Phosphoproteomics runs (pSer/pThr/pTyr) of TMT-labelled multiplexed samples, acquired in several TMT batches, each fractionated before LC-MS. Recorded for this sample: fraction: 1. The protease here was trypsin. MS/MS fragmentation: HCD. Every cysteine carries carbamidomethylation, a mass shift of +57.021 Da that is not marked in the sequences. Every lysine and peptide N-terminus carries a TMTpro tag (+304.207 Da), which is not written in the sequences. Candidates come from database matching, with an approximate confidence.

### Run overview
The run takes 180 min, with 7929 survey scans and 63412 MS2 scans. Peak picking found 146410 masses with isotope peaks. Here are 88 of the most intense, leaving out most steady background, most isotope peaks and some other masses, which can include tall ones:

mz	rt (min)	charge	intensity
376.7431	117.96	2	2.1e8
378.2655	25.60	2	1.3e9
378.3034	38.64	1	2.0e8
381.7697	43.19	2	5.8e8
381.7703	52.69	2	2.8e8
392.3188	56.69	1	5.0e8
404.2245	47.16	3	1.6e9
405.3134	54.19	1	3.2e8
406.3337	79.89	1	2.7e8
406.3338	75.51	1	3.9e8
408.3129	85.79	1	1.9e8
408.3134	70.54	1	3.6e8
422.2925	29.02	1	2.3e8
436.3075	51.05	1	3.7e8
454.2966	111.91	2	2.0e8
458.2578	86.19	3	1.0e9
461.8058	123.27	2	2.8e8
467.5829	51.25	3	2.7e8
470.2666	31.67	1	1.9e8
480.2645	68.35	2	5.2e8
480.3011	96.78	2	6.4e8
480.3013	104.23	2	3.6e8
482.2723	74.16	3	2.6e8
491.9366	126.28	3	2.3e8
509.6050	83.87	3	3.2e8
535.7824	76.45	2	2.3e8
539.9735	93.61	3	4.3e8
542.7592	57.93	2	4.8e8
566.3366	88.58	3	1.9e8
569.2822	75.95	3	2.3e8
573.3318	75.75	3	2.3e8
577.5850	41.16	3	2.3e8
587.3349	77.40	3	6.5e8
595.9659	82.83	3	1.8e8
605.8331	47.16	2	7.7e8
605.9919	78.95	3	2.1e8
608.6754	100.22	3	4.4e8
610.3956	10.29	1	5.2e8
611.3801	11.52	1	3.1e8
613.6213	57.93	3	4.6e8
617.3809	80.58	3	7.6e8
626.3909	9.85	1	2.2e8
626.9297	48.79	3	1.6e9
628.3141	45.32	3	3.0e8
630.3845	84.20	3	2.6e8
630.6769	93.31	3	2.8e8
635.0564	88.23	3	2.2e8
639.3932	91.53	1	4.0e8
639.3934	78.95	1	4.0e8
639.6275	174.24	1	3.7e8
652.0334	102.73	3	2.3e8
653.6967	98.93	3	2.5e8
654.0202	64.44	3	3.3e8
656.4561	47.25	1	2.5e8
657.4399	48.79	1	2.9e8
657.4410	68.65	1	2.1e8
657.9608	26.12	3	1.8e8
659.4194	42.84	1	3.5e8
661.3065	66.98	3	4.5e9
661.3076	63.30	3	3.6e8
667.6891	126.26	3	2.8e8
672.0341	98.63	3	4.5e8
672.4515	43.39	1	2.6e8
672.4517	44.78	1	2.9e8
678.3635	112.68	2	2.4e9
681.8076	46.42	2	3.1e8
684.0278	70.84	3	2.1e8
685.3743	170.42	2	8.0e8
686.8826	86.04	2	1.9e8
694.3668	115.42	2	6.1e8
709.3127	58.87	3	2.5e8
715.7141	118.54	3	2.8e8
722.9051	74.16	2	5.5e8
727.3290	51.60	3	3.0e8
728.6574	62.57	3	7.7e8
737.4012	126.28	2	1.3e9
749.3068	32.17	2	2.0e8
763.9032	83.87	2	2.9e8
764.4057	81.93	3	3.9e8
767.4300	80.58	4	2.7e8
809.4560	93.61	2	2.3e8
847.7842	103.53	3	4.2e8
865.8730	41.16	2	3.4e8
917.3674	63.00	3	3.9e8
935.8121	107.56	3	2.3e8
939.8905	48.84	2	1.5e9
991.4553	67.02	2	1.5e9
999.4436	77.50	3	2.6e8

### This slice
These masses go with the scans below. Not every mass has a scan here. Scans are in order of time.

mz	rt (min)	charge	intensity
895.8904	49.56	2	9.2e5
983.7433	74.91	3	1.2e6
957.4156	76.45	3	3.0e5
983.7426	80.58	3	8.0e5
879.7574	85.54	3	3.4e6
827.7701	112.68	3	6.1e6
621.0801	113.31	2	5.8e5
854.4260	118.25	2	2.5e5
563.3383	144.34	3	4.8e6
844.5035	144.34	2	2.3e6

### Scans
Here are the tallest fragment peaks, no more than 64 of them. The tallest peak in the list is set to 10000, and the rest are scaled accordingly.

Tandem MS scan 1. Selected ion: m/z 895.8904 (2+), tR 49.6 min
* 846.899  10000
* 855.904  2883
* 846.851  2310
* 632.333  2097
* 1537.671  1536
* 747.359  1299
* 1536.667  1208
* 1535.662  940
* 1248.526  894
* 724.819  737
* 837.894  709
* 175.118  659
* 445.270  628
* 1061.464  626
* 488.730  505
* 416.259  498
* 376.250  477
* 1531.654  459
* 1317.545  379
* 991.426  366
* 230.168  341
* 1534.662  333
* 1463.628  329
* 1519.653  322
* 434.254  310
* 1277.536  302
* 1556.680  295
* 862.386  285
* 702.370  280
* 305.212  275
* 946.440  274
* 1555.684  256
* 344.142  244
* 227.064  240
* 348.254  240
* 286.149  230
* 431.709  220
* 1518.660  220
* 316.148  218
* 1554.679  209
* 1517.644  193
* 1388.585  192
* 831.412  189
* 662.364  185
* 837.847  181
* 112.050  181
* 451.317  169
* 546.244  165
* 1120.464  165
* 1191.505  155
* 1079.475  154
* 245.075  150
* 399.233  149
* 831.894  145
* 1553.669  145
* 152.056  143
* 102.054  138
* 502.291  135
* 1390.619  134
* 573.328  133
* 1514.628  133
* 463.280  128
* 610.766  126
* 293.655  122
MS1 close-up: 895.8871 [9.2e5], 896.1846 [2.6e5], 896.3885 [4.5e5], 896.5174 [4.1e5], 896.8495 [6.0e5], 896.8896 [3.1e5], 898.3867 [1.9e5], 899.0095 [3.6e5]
Ion assignments:
y1 +R: 175.12
y3 +LQ: 416.26
y5 +SE: 632.33
y6 +D: 747.36
y7 +D: 862.39
y8 +E: 991.43
y9 +E: 1120.46
y10 +A: 1191.51
y11 +G: 1248.53
b1 +A: 376.25
y2-NH3: 286.15
y3-NH3: 399.23
y12-H3PO4: 1317.55
b2-H3PO4: 445.27
b3-H3PO4: 502.29
b4-H3PO4: 573.33
b5-H3PO4: 702.37
b6-H3PO4: 831.41
b7-H3PO4: 946.44
b8-H3PO4: 1061.46
b10-H3PO4: 1277.54
b11-H3PO4: 1390.62
a1: 348.25
p-H3PO4(2+): 846.90
internal ED-H2O: 227.06
internal ED: 245.08
imm E: 102.05
whole tag: 305.21
Putative peptide: AS(+79.97)GAEEDDSELQR
ID confidence: very high

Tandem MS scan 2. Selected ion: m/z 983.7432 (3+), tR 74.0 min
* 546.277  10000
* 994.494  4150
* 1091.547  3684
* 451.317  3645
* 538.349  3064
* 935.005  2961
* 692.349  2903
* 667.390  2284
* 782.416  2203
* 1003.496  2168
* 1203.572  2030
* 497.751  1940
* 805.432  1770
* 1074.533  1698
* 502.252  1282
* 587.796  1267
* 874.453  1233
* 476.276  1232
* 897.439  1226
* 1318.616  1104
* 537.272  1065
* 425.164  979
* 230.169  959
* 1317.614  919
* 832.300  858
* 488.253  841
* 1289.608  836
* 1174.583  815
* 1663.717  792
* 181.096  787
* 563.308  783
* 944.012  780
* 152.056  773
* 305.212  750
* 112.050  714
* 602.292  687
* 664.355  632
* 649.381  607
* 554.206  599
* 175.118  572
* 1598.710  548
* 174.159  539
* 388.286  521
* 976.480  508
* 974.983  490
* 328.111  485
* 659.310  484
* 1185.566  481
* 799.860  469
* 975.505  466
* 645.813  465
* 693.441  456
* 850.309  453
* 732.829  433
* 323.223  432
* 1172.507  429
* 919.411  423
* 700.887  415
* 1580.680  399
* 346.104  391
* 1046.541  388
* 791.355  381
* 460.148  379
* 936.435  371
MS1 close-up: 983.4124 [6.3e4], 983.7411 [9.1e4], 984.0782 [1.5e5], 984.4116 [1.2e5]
Ion assignments:
y1 +K: 451.32
y2 +S: 538.35
y3 +E: 667.39
y4 +D: 782.42
y5 +D: 897.44
y6 +P: 994.49
y6(2+): 497.75
y7 +P: 1091.55
y7(2+): 546.28
b2 +GN: 476.28
b3 +S: 563.31
b4 +E: 692.35
b5 +L: 805.43
b8 +S(+79.97)EA: 1172.51
y3-H2O: 649.38
y6-H2O: 976.48
y7-H2O(2+): 537.27
y8-H3PO4: 1174.58
y8-H3PO4(2+): 587.80
y9-H3PO4: 1289.61
b6-H3PO4: 874.45
b7-H3PO4: 1003.50
b8-H3PO4: 1074.53
b9-H3PO4: 1203.57
b10-H3PO4: 1317.61
a4: 664.36
internal PDD: 328.11
internal PPDD: 425.16
internal PPDDE: 554.21
whole tag: 305.21
b10-H3PO4 M+1: 1318.62
Putative peptide: GNSELS(+79.97)EAENM(+15.99)DT(+79.97)PPDDESK
ID confidence: very high

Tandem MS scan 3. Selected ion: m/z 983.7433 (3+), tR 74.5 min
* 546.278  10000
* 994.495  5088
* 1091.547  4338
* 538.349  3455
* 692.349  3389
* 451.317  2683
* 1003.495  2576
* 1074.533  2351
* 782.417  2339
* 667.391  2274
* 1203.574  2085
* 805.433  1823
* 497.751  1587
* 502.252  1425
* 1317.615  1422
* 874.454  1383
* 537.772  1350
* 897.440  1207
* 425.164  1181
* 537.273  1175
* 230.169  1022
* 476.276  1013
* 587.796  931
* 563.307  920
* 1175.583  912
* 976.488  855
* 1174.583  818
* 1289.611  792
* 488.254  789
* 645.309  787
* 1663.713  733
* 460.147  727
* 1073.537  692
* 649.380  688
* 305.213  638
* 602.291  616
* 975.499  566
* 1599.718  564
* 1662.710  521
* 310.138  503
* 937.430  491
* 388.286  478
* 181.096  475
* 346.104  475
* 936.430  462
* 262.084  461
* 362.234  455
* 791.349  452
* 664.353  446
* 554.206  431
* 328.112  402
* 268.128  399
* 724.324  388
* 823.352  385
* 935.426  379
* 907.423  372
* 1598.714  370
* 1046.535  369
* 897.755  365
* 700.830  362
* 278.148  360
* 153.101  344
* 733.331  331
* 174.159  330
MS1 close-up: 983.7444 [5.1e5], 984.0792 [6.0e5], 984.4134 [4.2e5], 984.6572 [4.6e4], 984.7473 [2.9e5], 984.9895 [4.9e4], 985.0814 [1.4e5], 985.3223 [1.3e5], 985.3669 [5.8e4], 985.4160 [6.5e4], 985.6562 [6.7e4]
Same precursor as scan 2. Shared peaks include that scan's y2, y3, y4, y5, y6, y6(2+), y7 and y7(2+).
Ion assignments:
y1 +K: 451.32
y2 +S: 538.35
y3 +E: 667.39
y4 +D: 782.42
y5 +D: 897.44
y6 +P: 994.50
y6(2+): 497.75
y7 +P: 1091.55
y7(2+): 546.28
b1 +G: 362.23
b2 +N: 476.28
b3 +S: 563.31
b4 +E: 692.35
b5 +L: 805.43
y3-H2O: 649.38
y6-H2O: 976.49
y7-H2O: 1073.54
y7-H2O(2+): 537.27
y8-H3PO4: 1174.58
y8-H3PO4(2+): 587.80
y9-H3PO4: 1289.61
y9-H3PO4(2+): 645.31
b6-H3PO4: 874.45
b7-H3PO4: 1003.50
b8-H3PO4: 1074.53
b9-H3PO4: 1203.57
b10-H3PO4: 1317.62
a4: 664.35
internal NM(+15.99): 262.08
internal PPD: 310.14
internal PDD: 328.11
internal PPDD: 425.16
internal PPDDE: 554.21
whole tag: 305.21
y7-H2O(2+) M+1: 537.77
y8-H3PO4 M+1: 1175.58
Putative peptide: GNSELS(+79.97)EAENM(+15.99)DT(+79.97)PPDDESK
ID confidence: very high

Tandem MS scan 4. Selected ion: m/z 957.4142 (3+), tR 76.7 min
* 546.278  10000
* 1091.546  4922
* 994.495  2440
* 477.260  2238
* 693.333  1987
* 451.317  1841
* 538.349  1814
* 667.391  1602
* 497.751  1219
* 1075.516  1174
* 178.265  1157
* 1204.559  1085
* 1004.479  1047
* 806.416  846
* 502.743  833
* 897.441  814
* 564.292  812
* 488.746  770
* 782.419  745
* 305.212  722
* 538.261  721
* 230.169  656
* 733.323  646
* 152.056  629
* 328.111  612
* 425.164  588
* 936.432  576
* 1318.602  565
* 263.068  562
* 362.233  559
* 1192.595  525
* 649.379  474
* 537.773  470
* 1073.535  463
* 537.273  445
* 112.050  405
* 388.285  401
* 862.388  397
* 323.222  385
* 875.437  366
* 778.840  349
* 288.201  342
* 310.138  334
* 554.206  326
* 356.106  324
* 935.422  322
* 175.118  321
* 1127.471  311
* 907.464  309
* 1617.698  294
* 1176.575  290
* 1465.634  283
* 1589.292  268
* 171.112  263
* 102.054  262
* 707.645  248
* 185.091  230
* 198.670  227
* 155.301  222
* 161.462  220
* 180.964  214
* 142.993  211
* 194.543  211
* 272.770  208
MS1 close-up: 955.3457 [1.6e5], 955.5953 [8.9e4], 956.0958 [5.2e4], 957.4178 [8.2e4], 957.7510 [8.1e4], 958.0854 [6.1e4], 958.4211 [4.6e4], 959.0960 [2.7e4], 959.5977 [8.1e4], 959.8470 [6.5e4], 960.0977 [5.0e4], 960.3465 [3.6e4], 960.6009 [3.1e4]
Against scan 2, the neutral mass is about 78.99 Da lighter. The peaks in common include scan 2's y2, y3, y4, y5, y6, y6(2+), y7 and y7(2+).
Ion assignments:
y1 +K: 451.32
y2 +S: 538.35
y3 +E: 667.39
y4 +D: 782.42
y5 +D: 897.44
y6 +P: 994.50
y6(2+): 497.75
y7 +P: 1091.55
y7(2+): 546.28
y8 +T: 1192.60
b1 +G: 362.23
b2 +N(+0.98): 477.26
y3-H2O: 649.38
y6-H2O(2+): 488.75
y7-H2O: 1073.54
y7-H2O(2+): 537.27
b6-H3PO4: 875.44
b7-H3PO4: 1004.48
b8-H3PO4: 1075.52
b9-H3PO4: 1204.56
b10-H3PO4: 1318.60
b11-H3PO4: 1465.63
internal M(+15.99)D: 263.07
internal PPD: 310.14
internal PDD: 328.11
internal PPDD: 425.16
internal PPDDE: 554.21
imm E: 102.05
whole tag: 305.21
y7-H2O(2+) M+1: 537.77
Putative peptide: GN(+0.98)S(+79.97)ELSEAENM(+15.99)DTPPDDESK
ID confidence: high

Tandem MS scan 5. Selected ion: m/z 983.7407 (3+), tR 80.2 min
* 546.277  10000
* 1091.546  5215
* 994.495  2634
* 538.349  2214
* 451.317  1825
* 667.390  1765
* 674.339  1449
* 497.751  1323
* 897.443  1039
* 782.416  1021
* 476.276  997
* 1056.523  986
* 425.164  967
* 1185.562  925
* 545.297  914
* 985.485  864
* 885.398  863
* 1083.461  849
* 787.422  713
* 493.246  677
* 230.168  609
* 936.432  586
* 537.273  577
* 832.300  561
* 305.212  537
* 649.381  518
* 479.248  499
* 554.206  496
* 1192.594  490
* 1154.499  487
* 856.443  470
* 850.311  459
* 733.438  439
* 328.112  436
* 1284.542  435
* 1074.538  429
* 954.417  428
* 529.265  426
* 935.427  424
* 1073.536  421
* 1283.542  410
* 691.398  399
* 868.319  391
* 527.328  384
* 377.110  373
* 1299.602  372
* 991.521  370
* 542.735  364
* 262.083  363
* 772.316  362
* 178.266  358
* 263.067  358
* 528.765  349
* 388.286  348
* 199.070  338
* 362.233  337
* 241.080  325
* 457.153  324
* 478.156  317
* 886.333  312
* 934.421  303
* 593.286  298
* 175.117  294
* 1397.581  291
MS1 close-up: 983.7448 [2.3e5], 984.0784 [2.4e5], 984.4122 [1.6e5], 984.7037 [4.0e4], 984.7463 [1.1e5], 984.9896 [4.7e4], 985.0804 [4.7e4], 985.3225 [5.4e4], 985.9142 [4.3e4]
The same precursor as scan 2, but 6 min later. A modification may sit on another residue here, which would move the fragments between the two sites. Recurring here: scan 2's y2, y3, y4, y5, y6, y6(2+), y7 and y7(2+).
Ion assignments:
y1 +K: 451.32
y2 +S: 538.35
y3 +E: 667.39
y4 +D: 782.42
y5 +D: 897.44
y6 +P: 994.50
y6(2+): 497.75
y7 +P: 1091.55
y7(2+): 546.28
y8 +T: 1192.59
b1 +G: 362.23
b2 +N: 476.28
b4 +S(+79.97)E: 772.32
b5 +L: 885.40
y3-H2O: 649.38
y7-H2O: 1073.54
y7-H2O(2+): 537.27
b3-H3PO4: 545.30
b4-H3PO4: 674.34
b5-H3PO4: 787.42
b6-H3PO4: 954.42
b7-H3PO4: 1083.46
b8-H3PO4: 1154.50
b9-H3PO4: 1283.54
b10-H3PO4: 1397.58
internal NM(+15.99): 262.08
internal M(+15.99)D: 263.07
internal PDD: 328.11
internal NM(+15.99)D: 377.11
internal PPDD: 425.16
internal PDDE: 457.15
internal NM(+15.99)DT: 478.16
internal PPDDE: 554.21
whole tag: 305.21
y7-H2O M+1: 1074.54
b9-H3PO4 M+1: 1284.54
Putative peptide: GNS(+79.97)ELS(+79.97)EAENM(+15.99)DTPPDDESK
ID confidence: very high

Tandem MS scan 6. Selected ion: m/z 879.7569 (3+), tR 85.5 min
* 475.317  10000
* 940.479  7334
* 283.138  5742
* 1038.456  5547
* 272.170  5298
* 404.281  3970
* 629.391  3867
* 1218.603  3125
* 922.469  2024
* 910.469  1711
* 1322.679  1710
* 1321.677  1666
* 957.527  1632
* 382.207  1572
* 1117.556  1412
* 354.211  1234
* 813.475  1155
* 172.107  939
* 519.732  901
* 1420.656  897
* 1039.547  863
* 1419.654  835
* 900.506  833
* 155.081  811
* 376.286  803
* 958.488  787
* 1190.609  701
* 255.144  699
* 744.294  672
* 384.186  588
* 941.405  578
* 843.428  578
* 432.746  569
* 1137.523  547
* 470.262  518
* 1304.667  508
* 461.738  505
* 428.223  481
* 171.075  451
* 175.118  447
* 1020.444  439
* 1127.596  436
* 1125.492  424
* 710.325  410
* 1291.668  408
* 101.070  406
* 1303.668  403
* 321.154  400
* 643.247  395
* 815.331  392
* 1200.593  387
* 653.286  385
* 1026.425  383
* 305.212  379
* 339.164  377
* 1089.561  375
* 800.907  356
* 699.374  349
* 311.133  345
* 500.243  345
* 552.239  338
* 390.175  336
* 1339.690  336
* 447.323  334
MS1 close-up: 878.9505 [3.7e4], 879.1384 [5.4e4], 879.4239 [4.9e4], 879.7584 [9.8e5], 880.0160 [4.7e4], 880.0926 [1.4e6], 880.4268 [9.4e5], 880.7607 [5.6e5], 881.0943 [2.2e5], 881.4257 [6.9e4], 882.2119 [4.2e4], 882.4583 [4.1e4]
Ion assignments:
y1 +R: 175.12
y2 +P: 272.17
y6: 710.33
y9 +GSS: 941.41
y10 +P: 1038.46
y10(2+): 519.73
y11 +V: 1137.52
y14 +PGQ: 1419.65
b1 +V: 404.28
b2 +A: 475.32
b4 +PG: 629.39
b6 +PS: 813.48
b7 +S: 900.51
b8 +G: 957.53
b9 +C: 1117.56
b10 +T: 1218.60
y2-NH3: 255.14
y4-H3PO4: 428.22
y7-H3PO4: 699.37
y7-H2O(2+): 390.18
y9-H3PO4: 843.43
y10-H3PO4: 940.48
y10-H2O: 1020.44
y11-H3PO4: 1039.55
y13-NH3(2+): 653.29
y14-H3PO4: 1321.68
b10-H2O: 1200.59
a1: 376.29
a2: 447.32
a9: 1089.56
a10: 1190.61
internal PG: 155.08
internal PGQ: 283.14
internal PGPS: 339.16
internal PGQV: 382.21
internal TPGQ: 384.19
imm Q: 101.07
whole tag: 305.21
y14-H3PO4 M+1: 1322.68
y14 M+1: 1420.66
Putative peptide: VAPGPSSGCTPGQVPGSSALSS(+79.97)PR
ID confidence: high
Lower-ranked matches: VAPGPSSGCTPGQVPGSSALS(+79.97)SPR - very low
The site of the modification is ambiguous.

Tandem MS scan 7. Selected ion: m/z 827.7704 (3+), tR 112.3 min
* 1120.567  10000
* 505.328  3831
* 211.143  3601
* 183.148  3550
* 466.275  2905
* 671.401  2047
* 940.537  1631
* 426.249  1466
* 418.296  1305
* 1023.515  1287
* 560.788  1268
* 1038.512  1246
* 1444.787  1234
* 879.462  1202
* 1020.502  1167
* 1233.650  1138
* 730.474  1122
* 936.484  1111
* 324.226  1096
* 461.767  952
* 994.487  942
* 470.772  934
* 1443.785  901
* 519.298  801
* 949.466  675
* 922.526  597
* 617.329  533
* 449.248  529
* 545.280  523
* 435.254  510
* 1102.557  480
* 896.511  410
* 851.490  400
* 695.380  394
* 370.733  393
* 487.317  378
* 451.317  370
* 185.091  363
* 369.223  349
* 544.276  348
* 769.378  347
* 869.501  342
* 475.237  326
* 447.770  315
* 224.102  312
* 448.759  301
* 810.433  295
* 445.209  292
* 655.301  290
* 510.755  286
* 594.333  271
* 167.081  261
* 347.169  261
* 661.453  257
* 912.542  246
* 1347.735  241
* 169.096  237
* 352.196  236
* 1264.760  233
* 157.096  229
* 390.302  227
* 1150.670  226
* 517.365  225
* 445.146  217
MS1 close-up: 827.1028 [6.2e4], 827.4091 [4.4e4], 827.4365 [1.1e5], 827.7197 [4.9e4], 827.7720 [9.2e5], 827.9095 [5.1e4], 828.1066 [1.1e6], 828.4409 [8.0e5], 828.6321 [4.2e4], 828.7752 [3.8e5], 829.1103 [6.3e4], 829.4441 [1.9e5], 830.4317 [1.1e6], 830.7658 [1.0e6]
Ion assignments:
y3 +PPR: 369.22
y4 +P: 466.28
y5 +Q: 594.33
y6 +T: 695.38
y8 +PS: 879.46
y9 +G: 936.48
y10 +S: 1023.52
y11 +P: 1120.57
y11(2+): 560.79
y12 +L: 1233.65
y12(2+): 617.33
y14 +PI: 1443.79
b1 +L: 418.30
b2 +S: 505.33
b4 +PS(+79.97): 769.38
b7 +PTA: 1038.51
y3-NH3: 352.20
y4-NH3: 449.25
y11-H2O: 1102.56
b2-H2O: 487.32
b4-H3PO4: 671.40
b6-H3PO4: 869.50
b6-H2O: 949.47
b7-H3PO4: 940.54
b7-H2O: 1020.50
b9-H3PO4: 1150.67
a1: 390.30
internal SP-CO: 157.10
internal SP-H2O: 167.08
internal AP: 169.10
internal PI-CO: 183.15
internal SP: 185.09
internal PI: 211.14
internal PIL: 324.23
y14 M+1: 1444.79
Putative peptide: LSPS(+79.97)PTAPILPSGPSTQPPPR
ID confidence: very high

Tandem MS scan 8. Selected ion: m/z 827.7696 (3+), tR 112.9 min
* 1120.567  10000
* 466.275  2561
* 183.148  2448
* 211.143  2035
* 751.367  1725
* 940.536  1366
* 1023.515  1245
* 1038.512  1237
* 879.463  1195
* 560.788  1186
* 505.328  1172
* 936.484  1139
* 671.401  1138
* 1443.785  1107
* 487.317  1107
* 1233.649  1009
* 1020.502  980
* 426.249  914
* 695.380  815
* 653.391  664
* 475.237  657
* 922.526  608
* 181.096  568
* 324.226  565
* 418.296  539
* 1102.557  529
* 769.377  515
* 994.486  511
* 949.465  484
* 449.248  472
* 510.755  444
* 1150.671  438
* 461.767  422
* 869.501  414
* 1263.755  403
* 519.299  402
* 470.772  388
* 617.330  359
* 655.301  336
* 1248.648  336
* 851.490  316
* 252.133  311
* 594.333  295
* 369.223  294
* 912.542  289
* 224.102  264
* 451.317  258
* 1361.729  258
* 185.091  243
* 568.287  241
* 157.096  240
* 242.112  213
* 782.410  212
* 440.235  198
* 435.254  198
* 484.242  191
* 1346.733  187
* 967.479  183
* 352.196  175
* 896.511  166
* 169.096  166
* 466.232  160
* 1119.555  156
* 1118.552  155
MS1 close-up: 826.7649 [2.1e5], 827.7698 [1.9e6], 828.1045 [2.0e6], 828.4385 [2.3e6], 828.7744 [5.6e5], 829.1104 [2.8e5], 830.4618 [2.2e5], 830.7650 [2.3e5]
Same precursor as scan 7. Shared peaks include that scan's y8, y9, y10, y11, y11(2+), y12, y12(2+) and y14.
Ion assignments:
y3 +PPR: 369.22
y4 +P: 466.28
y5 +Q: 594.33
y6 +T: 695.38
y7 +S: 782.41
y8 +P: 879.46
y8(2+): 440.24
y9 +G: 936.48
y10 +S: 1023.52
y11 +P: 1120.57
y11(2+): 560.79
y12 +L: 1233.65
y12(2+): 617.33
y13 +I: 1346.73
y14 +P: 1443.79
b1 +L: 418.30
b2 +S: 505.33
b4 +PS(+79.97): 769.38
b6 +PT: 967.48
b7 +A: 1038.51
b9 +PI: 1248.65
b10 +L: 1361.73
y3-NH3: 352.20
y4-NH3: 449.25
y11-H2O: 1102.56
b2-H2O: 487.32
b4-H3PO4: 671.40
b4-H2O: 751.37
b6-H3PO4: 869.50
b6-H2O: 949.47
b7-H3PO4: 940.54
b7-H2O: 1020.50
b9-H3PO4: 1150.67
b10-H3PO4: 1263.76
internal SP-CO: 157.10
internal AP: 169.10
internal PI-CO: 183.15
internal SP: 185.09
internal PI: 211.14
internal PSG-H2O: 224.10
internal PSG: 242.11
internal PIL: 324.23
Putative peptide: LSPS(+79.97)PTAPILPSGPSTQPPPR
ID confidence: low
Lower-ranked matches: LS(+79.97)PSPTAPILPSGPSTQPPPR - low
The site of the modification is ambiguous.

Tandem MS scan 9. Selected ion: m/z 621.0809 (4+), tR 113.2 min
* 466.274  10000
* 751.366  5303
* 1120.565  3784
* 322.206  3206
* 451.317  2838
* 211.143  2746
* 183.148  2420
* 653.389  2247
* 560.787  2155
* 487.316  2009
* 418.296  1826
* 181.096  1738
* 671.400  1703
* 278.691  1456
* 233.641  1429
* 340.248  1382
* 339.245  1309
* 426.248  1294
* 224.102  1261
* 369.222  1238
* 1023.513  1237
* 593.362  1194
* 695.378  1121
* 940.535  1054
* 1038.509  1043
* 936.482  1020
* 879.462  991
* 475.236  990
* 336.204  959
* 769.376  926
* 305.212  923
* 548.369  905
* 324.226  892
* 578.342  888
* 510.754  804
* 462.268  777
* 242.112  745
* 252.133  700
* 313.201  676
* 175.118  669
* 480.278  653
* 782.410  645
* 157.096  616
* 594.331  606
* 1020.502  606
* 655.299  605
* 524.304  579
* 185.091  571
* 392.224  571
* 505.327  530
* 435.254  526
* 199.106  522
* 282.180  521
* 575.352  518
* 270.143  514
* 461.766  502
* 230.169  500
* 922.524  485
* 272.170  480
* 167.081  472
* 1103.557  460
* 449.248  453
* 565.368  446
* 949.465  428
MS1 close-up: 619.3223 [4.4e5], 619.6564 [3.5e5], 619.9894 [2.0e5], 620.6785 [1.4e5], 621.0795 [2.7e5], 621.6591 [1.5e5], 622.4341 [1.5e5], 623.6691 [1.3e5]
The same neutral mass as scan 7, at another charge. A modification may sit on another residue here, which would move the fragments between the two sites. Recurring here: that scan's y4, y5, y6, y8, y9, y10, y11 and y11(2+).
Ion assignments:
y1 +R: 175.12
y2 +P: 272.17
y3 +P: 369.22
y4 +P: 466.27
y4(2+): 233.64
y5 +Q: 594.33
y6 +T: 695.38
y7 +S: 782.41
y8 +P: 879.46
y9 +G: 936.48
y10 +S: 1023.51
y11 +P: 1120.57
y11(2+): 560.79
b1 +L: 418.30
b4 +S(+79.97)PS: 769.38
b7 +PTA: 1038.51
y4-NH3: 449.25
b2-H3PO4: 487.32
b4-H3PO4: 671.40
b4-H2O: 751.37
b6-H2O: 949.47
b7-H3PO4: 940.54
b7-H2O: 1020.50
internal PS-CO: 157.10
internal PS-H2O: 167.08
internal PT-H2O: 181.10
internal PI-CO: 183.15
internal PS: 185.09
internal PT: 199.11
internal PI: 211.14
internal PSG-H2O: 224.10
internal PSG: 242.11
internal PTA-H2O: 252.13
internal PTA: 270.14
internal API: 282.18
internal PIL: 324.23
internal PTAPI: 480.28
internal PTAPIL: 593.36
whole tag: 305.21
Putative peptide: LS(+79.97)PSPTAPILPSGPSTQPPPR
ID confidence: moderate
Lower-ranked matches: LSPS(+79.97)PTAPILPSGPSTQPPPR - very low
The site of the modification is ambiguous.

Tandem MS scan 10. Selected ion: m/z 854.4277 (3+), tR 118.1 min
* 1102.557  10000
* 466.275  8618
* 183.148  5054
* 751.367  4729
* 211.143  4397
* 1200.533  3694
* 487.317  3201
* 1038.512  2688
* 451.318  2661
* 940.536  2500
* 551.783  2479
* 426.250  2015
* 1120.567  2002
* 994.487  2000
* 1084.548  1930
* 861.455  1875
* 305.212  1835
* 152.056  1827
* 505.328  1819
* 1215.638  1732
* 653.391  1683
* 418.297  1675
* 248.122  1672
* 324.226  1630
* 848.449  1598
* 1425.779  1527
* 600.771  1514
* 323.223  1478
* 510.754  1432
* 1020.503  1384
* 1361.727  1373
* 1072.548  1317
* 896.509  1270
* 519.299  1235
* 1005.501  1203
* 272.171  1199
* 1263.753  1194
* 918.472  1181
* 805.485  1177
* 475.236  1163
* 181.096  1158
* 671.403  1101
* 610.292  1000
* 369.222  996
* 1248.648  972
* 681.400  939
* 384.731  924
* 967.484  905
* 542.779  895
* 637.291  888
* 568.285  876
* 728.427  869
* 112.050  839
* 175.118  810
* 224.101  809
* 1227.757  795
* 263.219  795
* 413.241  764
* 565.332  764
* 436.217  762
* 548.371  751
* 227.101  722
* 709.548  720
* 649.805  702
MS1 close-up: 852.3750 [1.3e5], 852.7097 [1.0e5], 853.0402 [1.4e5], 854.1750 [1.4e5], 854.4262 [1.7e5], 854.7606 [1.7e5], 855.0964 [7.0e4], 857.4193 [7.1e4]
Ion assignments:
y1 +R: 175.12
y2 +P: 272.17
y3 +P: 369.22
y4 +P: 466.28
y11: 1200.53
y11(2+): 600.77
b1 +L: 418.30
b2 +S: 505.33
b6: 967.48
b7 +A: 1038.51
b9 +PI: 1248.65
b10 +L: 1361.73
y8-H3PO4: 861.46
y9-H3PO4: 918.47
y10-H3PO4: 1005.50
y11-H3PO4: 1102.56
y11-H3PO4(2+): 551.78
y12-H3PO4: 1215.64
y14-H3PO4: 1425.78
b2-H2O: 487.32
b4-H3PO4: 671.40
b4-H2O: 751.37
b7-H3PO4: 940.54
b7-H2O: 1020.50
b10-H3PO4: 1263.75
internal PI-CO: 183.15
internal PI: 211.14
internal PIL: 324.23
internal PILPSG: 565.33
whole tag: 305.21
Putative peptide: LSPS(+79.97)PTAPILPSGPS(+79.97)TQPPPR
ID confidence: low
Lower-ranked matches: LSPS(+79.97)PTAPILPSGPST(+79.97)QPPPR - very low; LS(+79.97)PSPTAPILPSGPS(+79.97)TQPPPR - very low; LS(+79.97)PSPTAPILPSGPST(+79.97)QPPPR - very low
The site of the modification is ambiguous.

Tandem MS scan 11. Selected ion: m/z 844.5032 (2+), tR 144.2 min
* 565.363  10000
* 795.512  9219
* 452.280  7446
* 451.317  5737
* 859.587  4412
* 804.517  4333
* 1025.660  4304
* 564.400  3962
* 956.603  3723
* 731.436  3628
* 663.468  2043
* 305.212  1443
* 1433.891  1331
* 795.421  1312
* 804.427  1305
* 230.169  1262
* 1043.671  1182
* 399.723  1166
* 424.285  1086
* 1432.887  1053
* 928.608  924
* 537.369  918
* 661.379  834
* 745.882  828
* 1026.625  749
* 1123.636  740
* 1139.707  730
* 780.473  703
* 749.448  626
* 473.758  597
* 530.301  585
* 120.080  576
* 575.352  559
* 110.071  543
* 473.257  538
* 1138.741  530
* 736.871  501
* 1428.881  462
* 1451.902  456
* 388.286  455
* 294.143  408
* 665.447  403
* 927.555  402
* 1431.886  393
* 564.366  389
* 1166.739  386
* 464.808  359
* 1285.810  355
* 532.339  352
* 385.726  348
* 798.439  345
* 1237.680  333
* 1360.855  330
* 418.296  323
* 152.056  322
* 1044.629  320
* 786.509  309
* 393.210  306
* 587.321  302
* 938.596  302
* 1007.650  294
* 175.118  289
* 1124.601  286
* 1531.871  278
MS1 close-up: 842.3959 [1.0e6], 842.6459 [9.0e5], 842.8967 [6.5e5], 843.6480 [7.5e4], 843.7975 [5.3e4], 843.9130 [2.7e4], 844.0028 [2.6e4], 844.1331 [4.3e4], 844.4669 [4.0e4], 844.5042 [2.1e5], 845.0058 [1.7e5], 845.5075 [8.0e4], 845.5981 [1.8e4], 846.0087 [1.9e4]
Ion assignments:
y1 +K: 451.32
y2 +I: 564.40
y3 +V: 663.47
y5 +PV: 859.59
y7 +PS(+79.97): 1123.64
b1 +F: 452.28
b2 +L: 565.36
b7: 1124.60
b8 +I: 1237.68
y6-H3PO4: 928.61
y6-H3PO4(2+): 464.81
y7-H3PO4: 1025.66
y8-H3PO4: 1138.74
b4-H3PO4: 731.44
b6-H3PO4: 927.56
b7-H3PO4: 1026.63
b8-H3PO4: 1139.71
a1: 424.29
a2: 537.37
p-H3PO4(2+): 795.51
imm F: 120.08
whole tag: 305.21
Putative peptide: FLPS(+79.97)PVVIK
ID confidence: very high

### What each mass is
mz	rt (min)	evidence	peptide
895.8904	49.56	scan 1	AS(+79.97)GAEEDDSELQR
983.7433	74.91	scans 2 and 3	GNSELS(+79.97)EAENM(+15.99)DT(+79.97)PPDDESK
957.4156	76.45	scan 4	GN(+0.98)S(+79.97)ELSEAENM(+15.99)DTPPDDESK
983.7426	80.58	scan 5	GNS(+79.97)ELS(+79.97)EAENM(+15.99)DTPPDDESK
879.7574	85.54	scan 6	VAPGPSSGCTPGQVPGSSALSS(+79.97)PR (site uncertain)
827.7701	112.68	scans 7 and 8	LSPS(+79.97)PTAPILPSGPSTQPPPR
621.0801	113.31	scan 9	LS(+79.97)PSPTAPILPSGPSTQPPPR (site uncertain)
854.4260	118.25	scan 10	LSPS(+79.97)PTAPILPSGPS(+79.97)TQPPPR (site uncertain)
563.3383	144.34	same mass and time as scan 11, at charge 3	FLPS(+79.97)PVVIK
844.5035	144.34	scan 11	FLPS(+79.97)PVVIK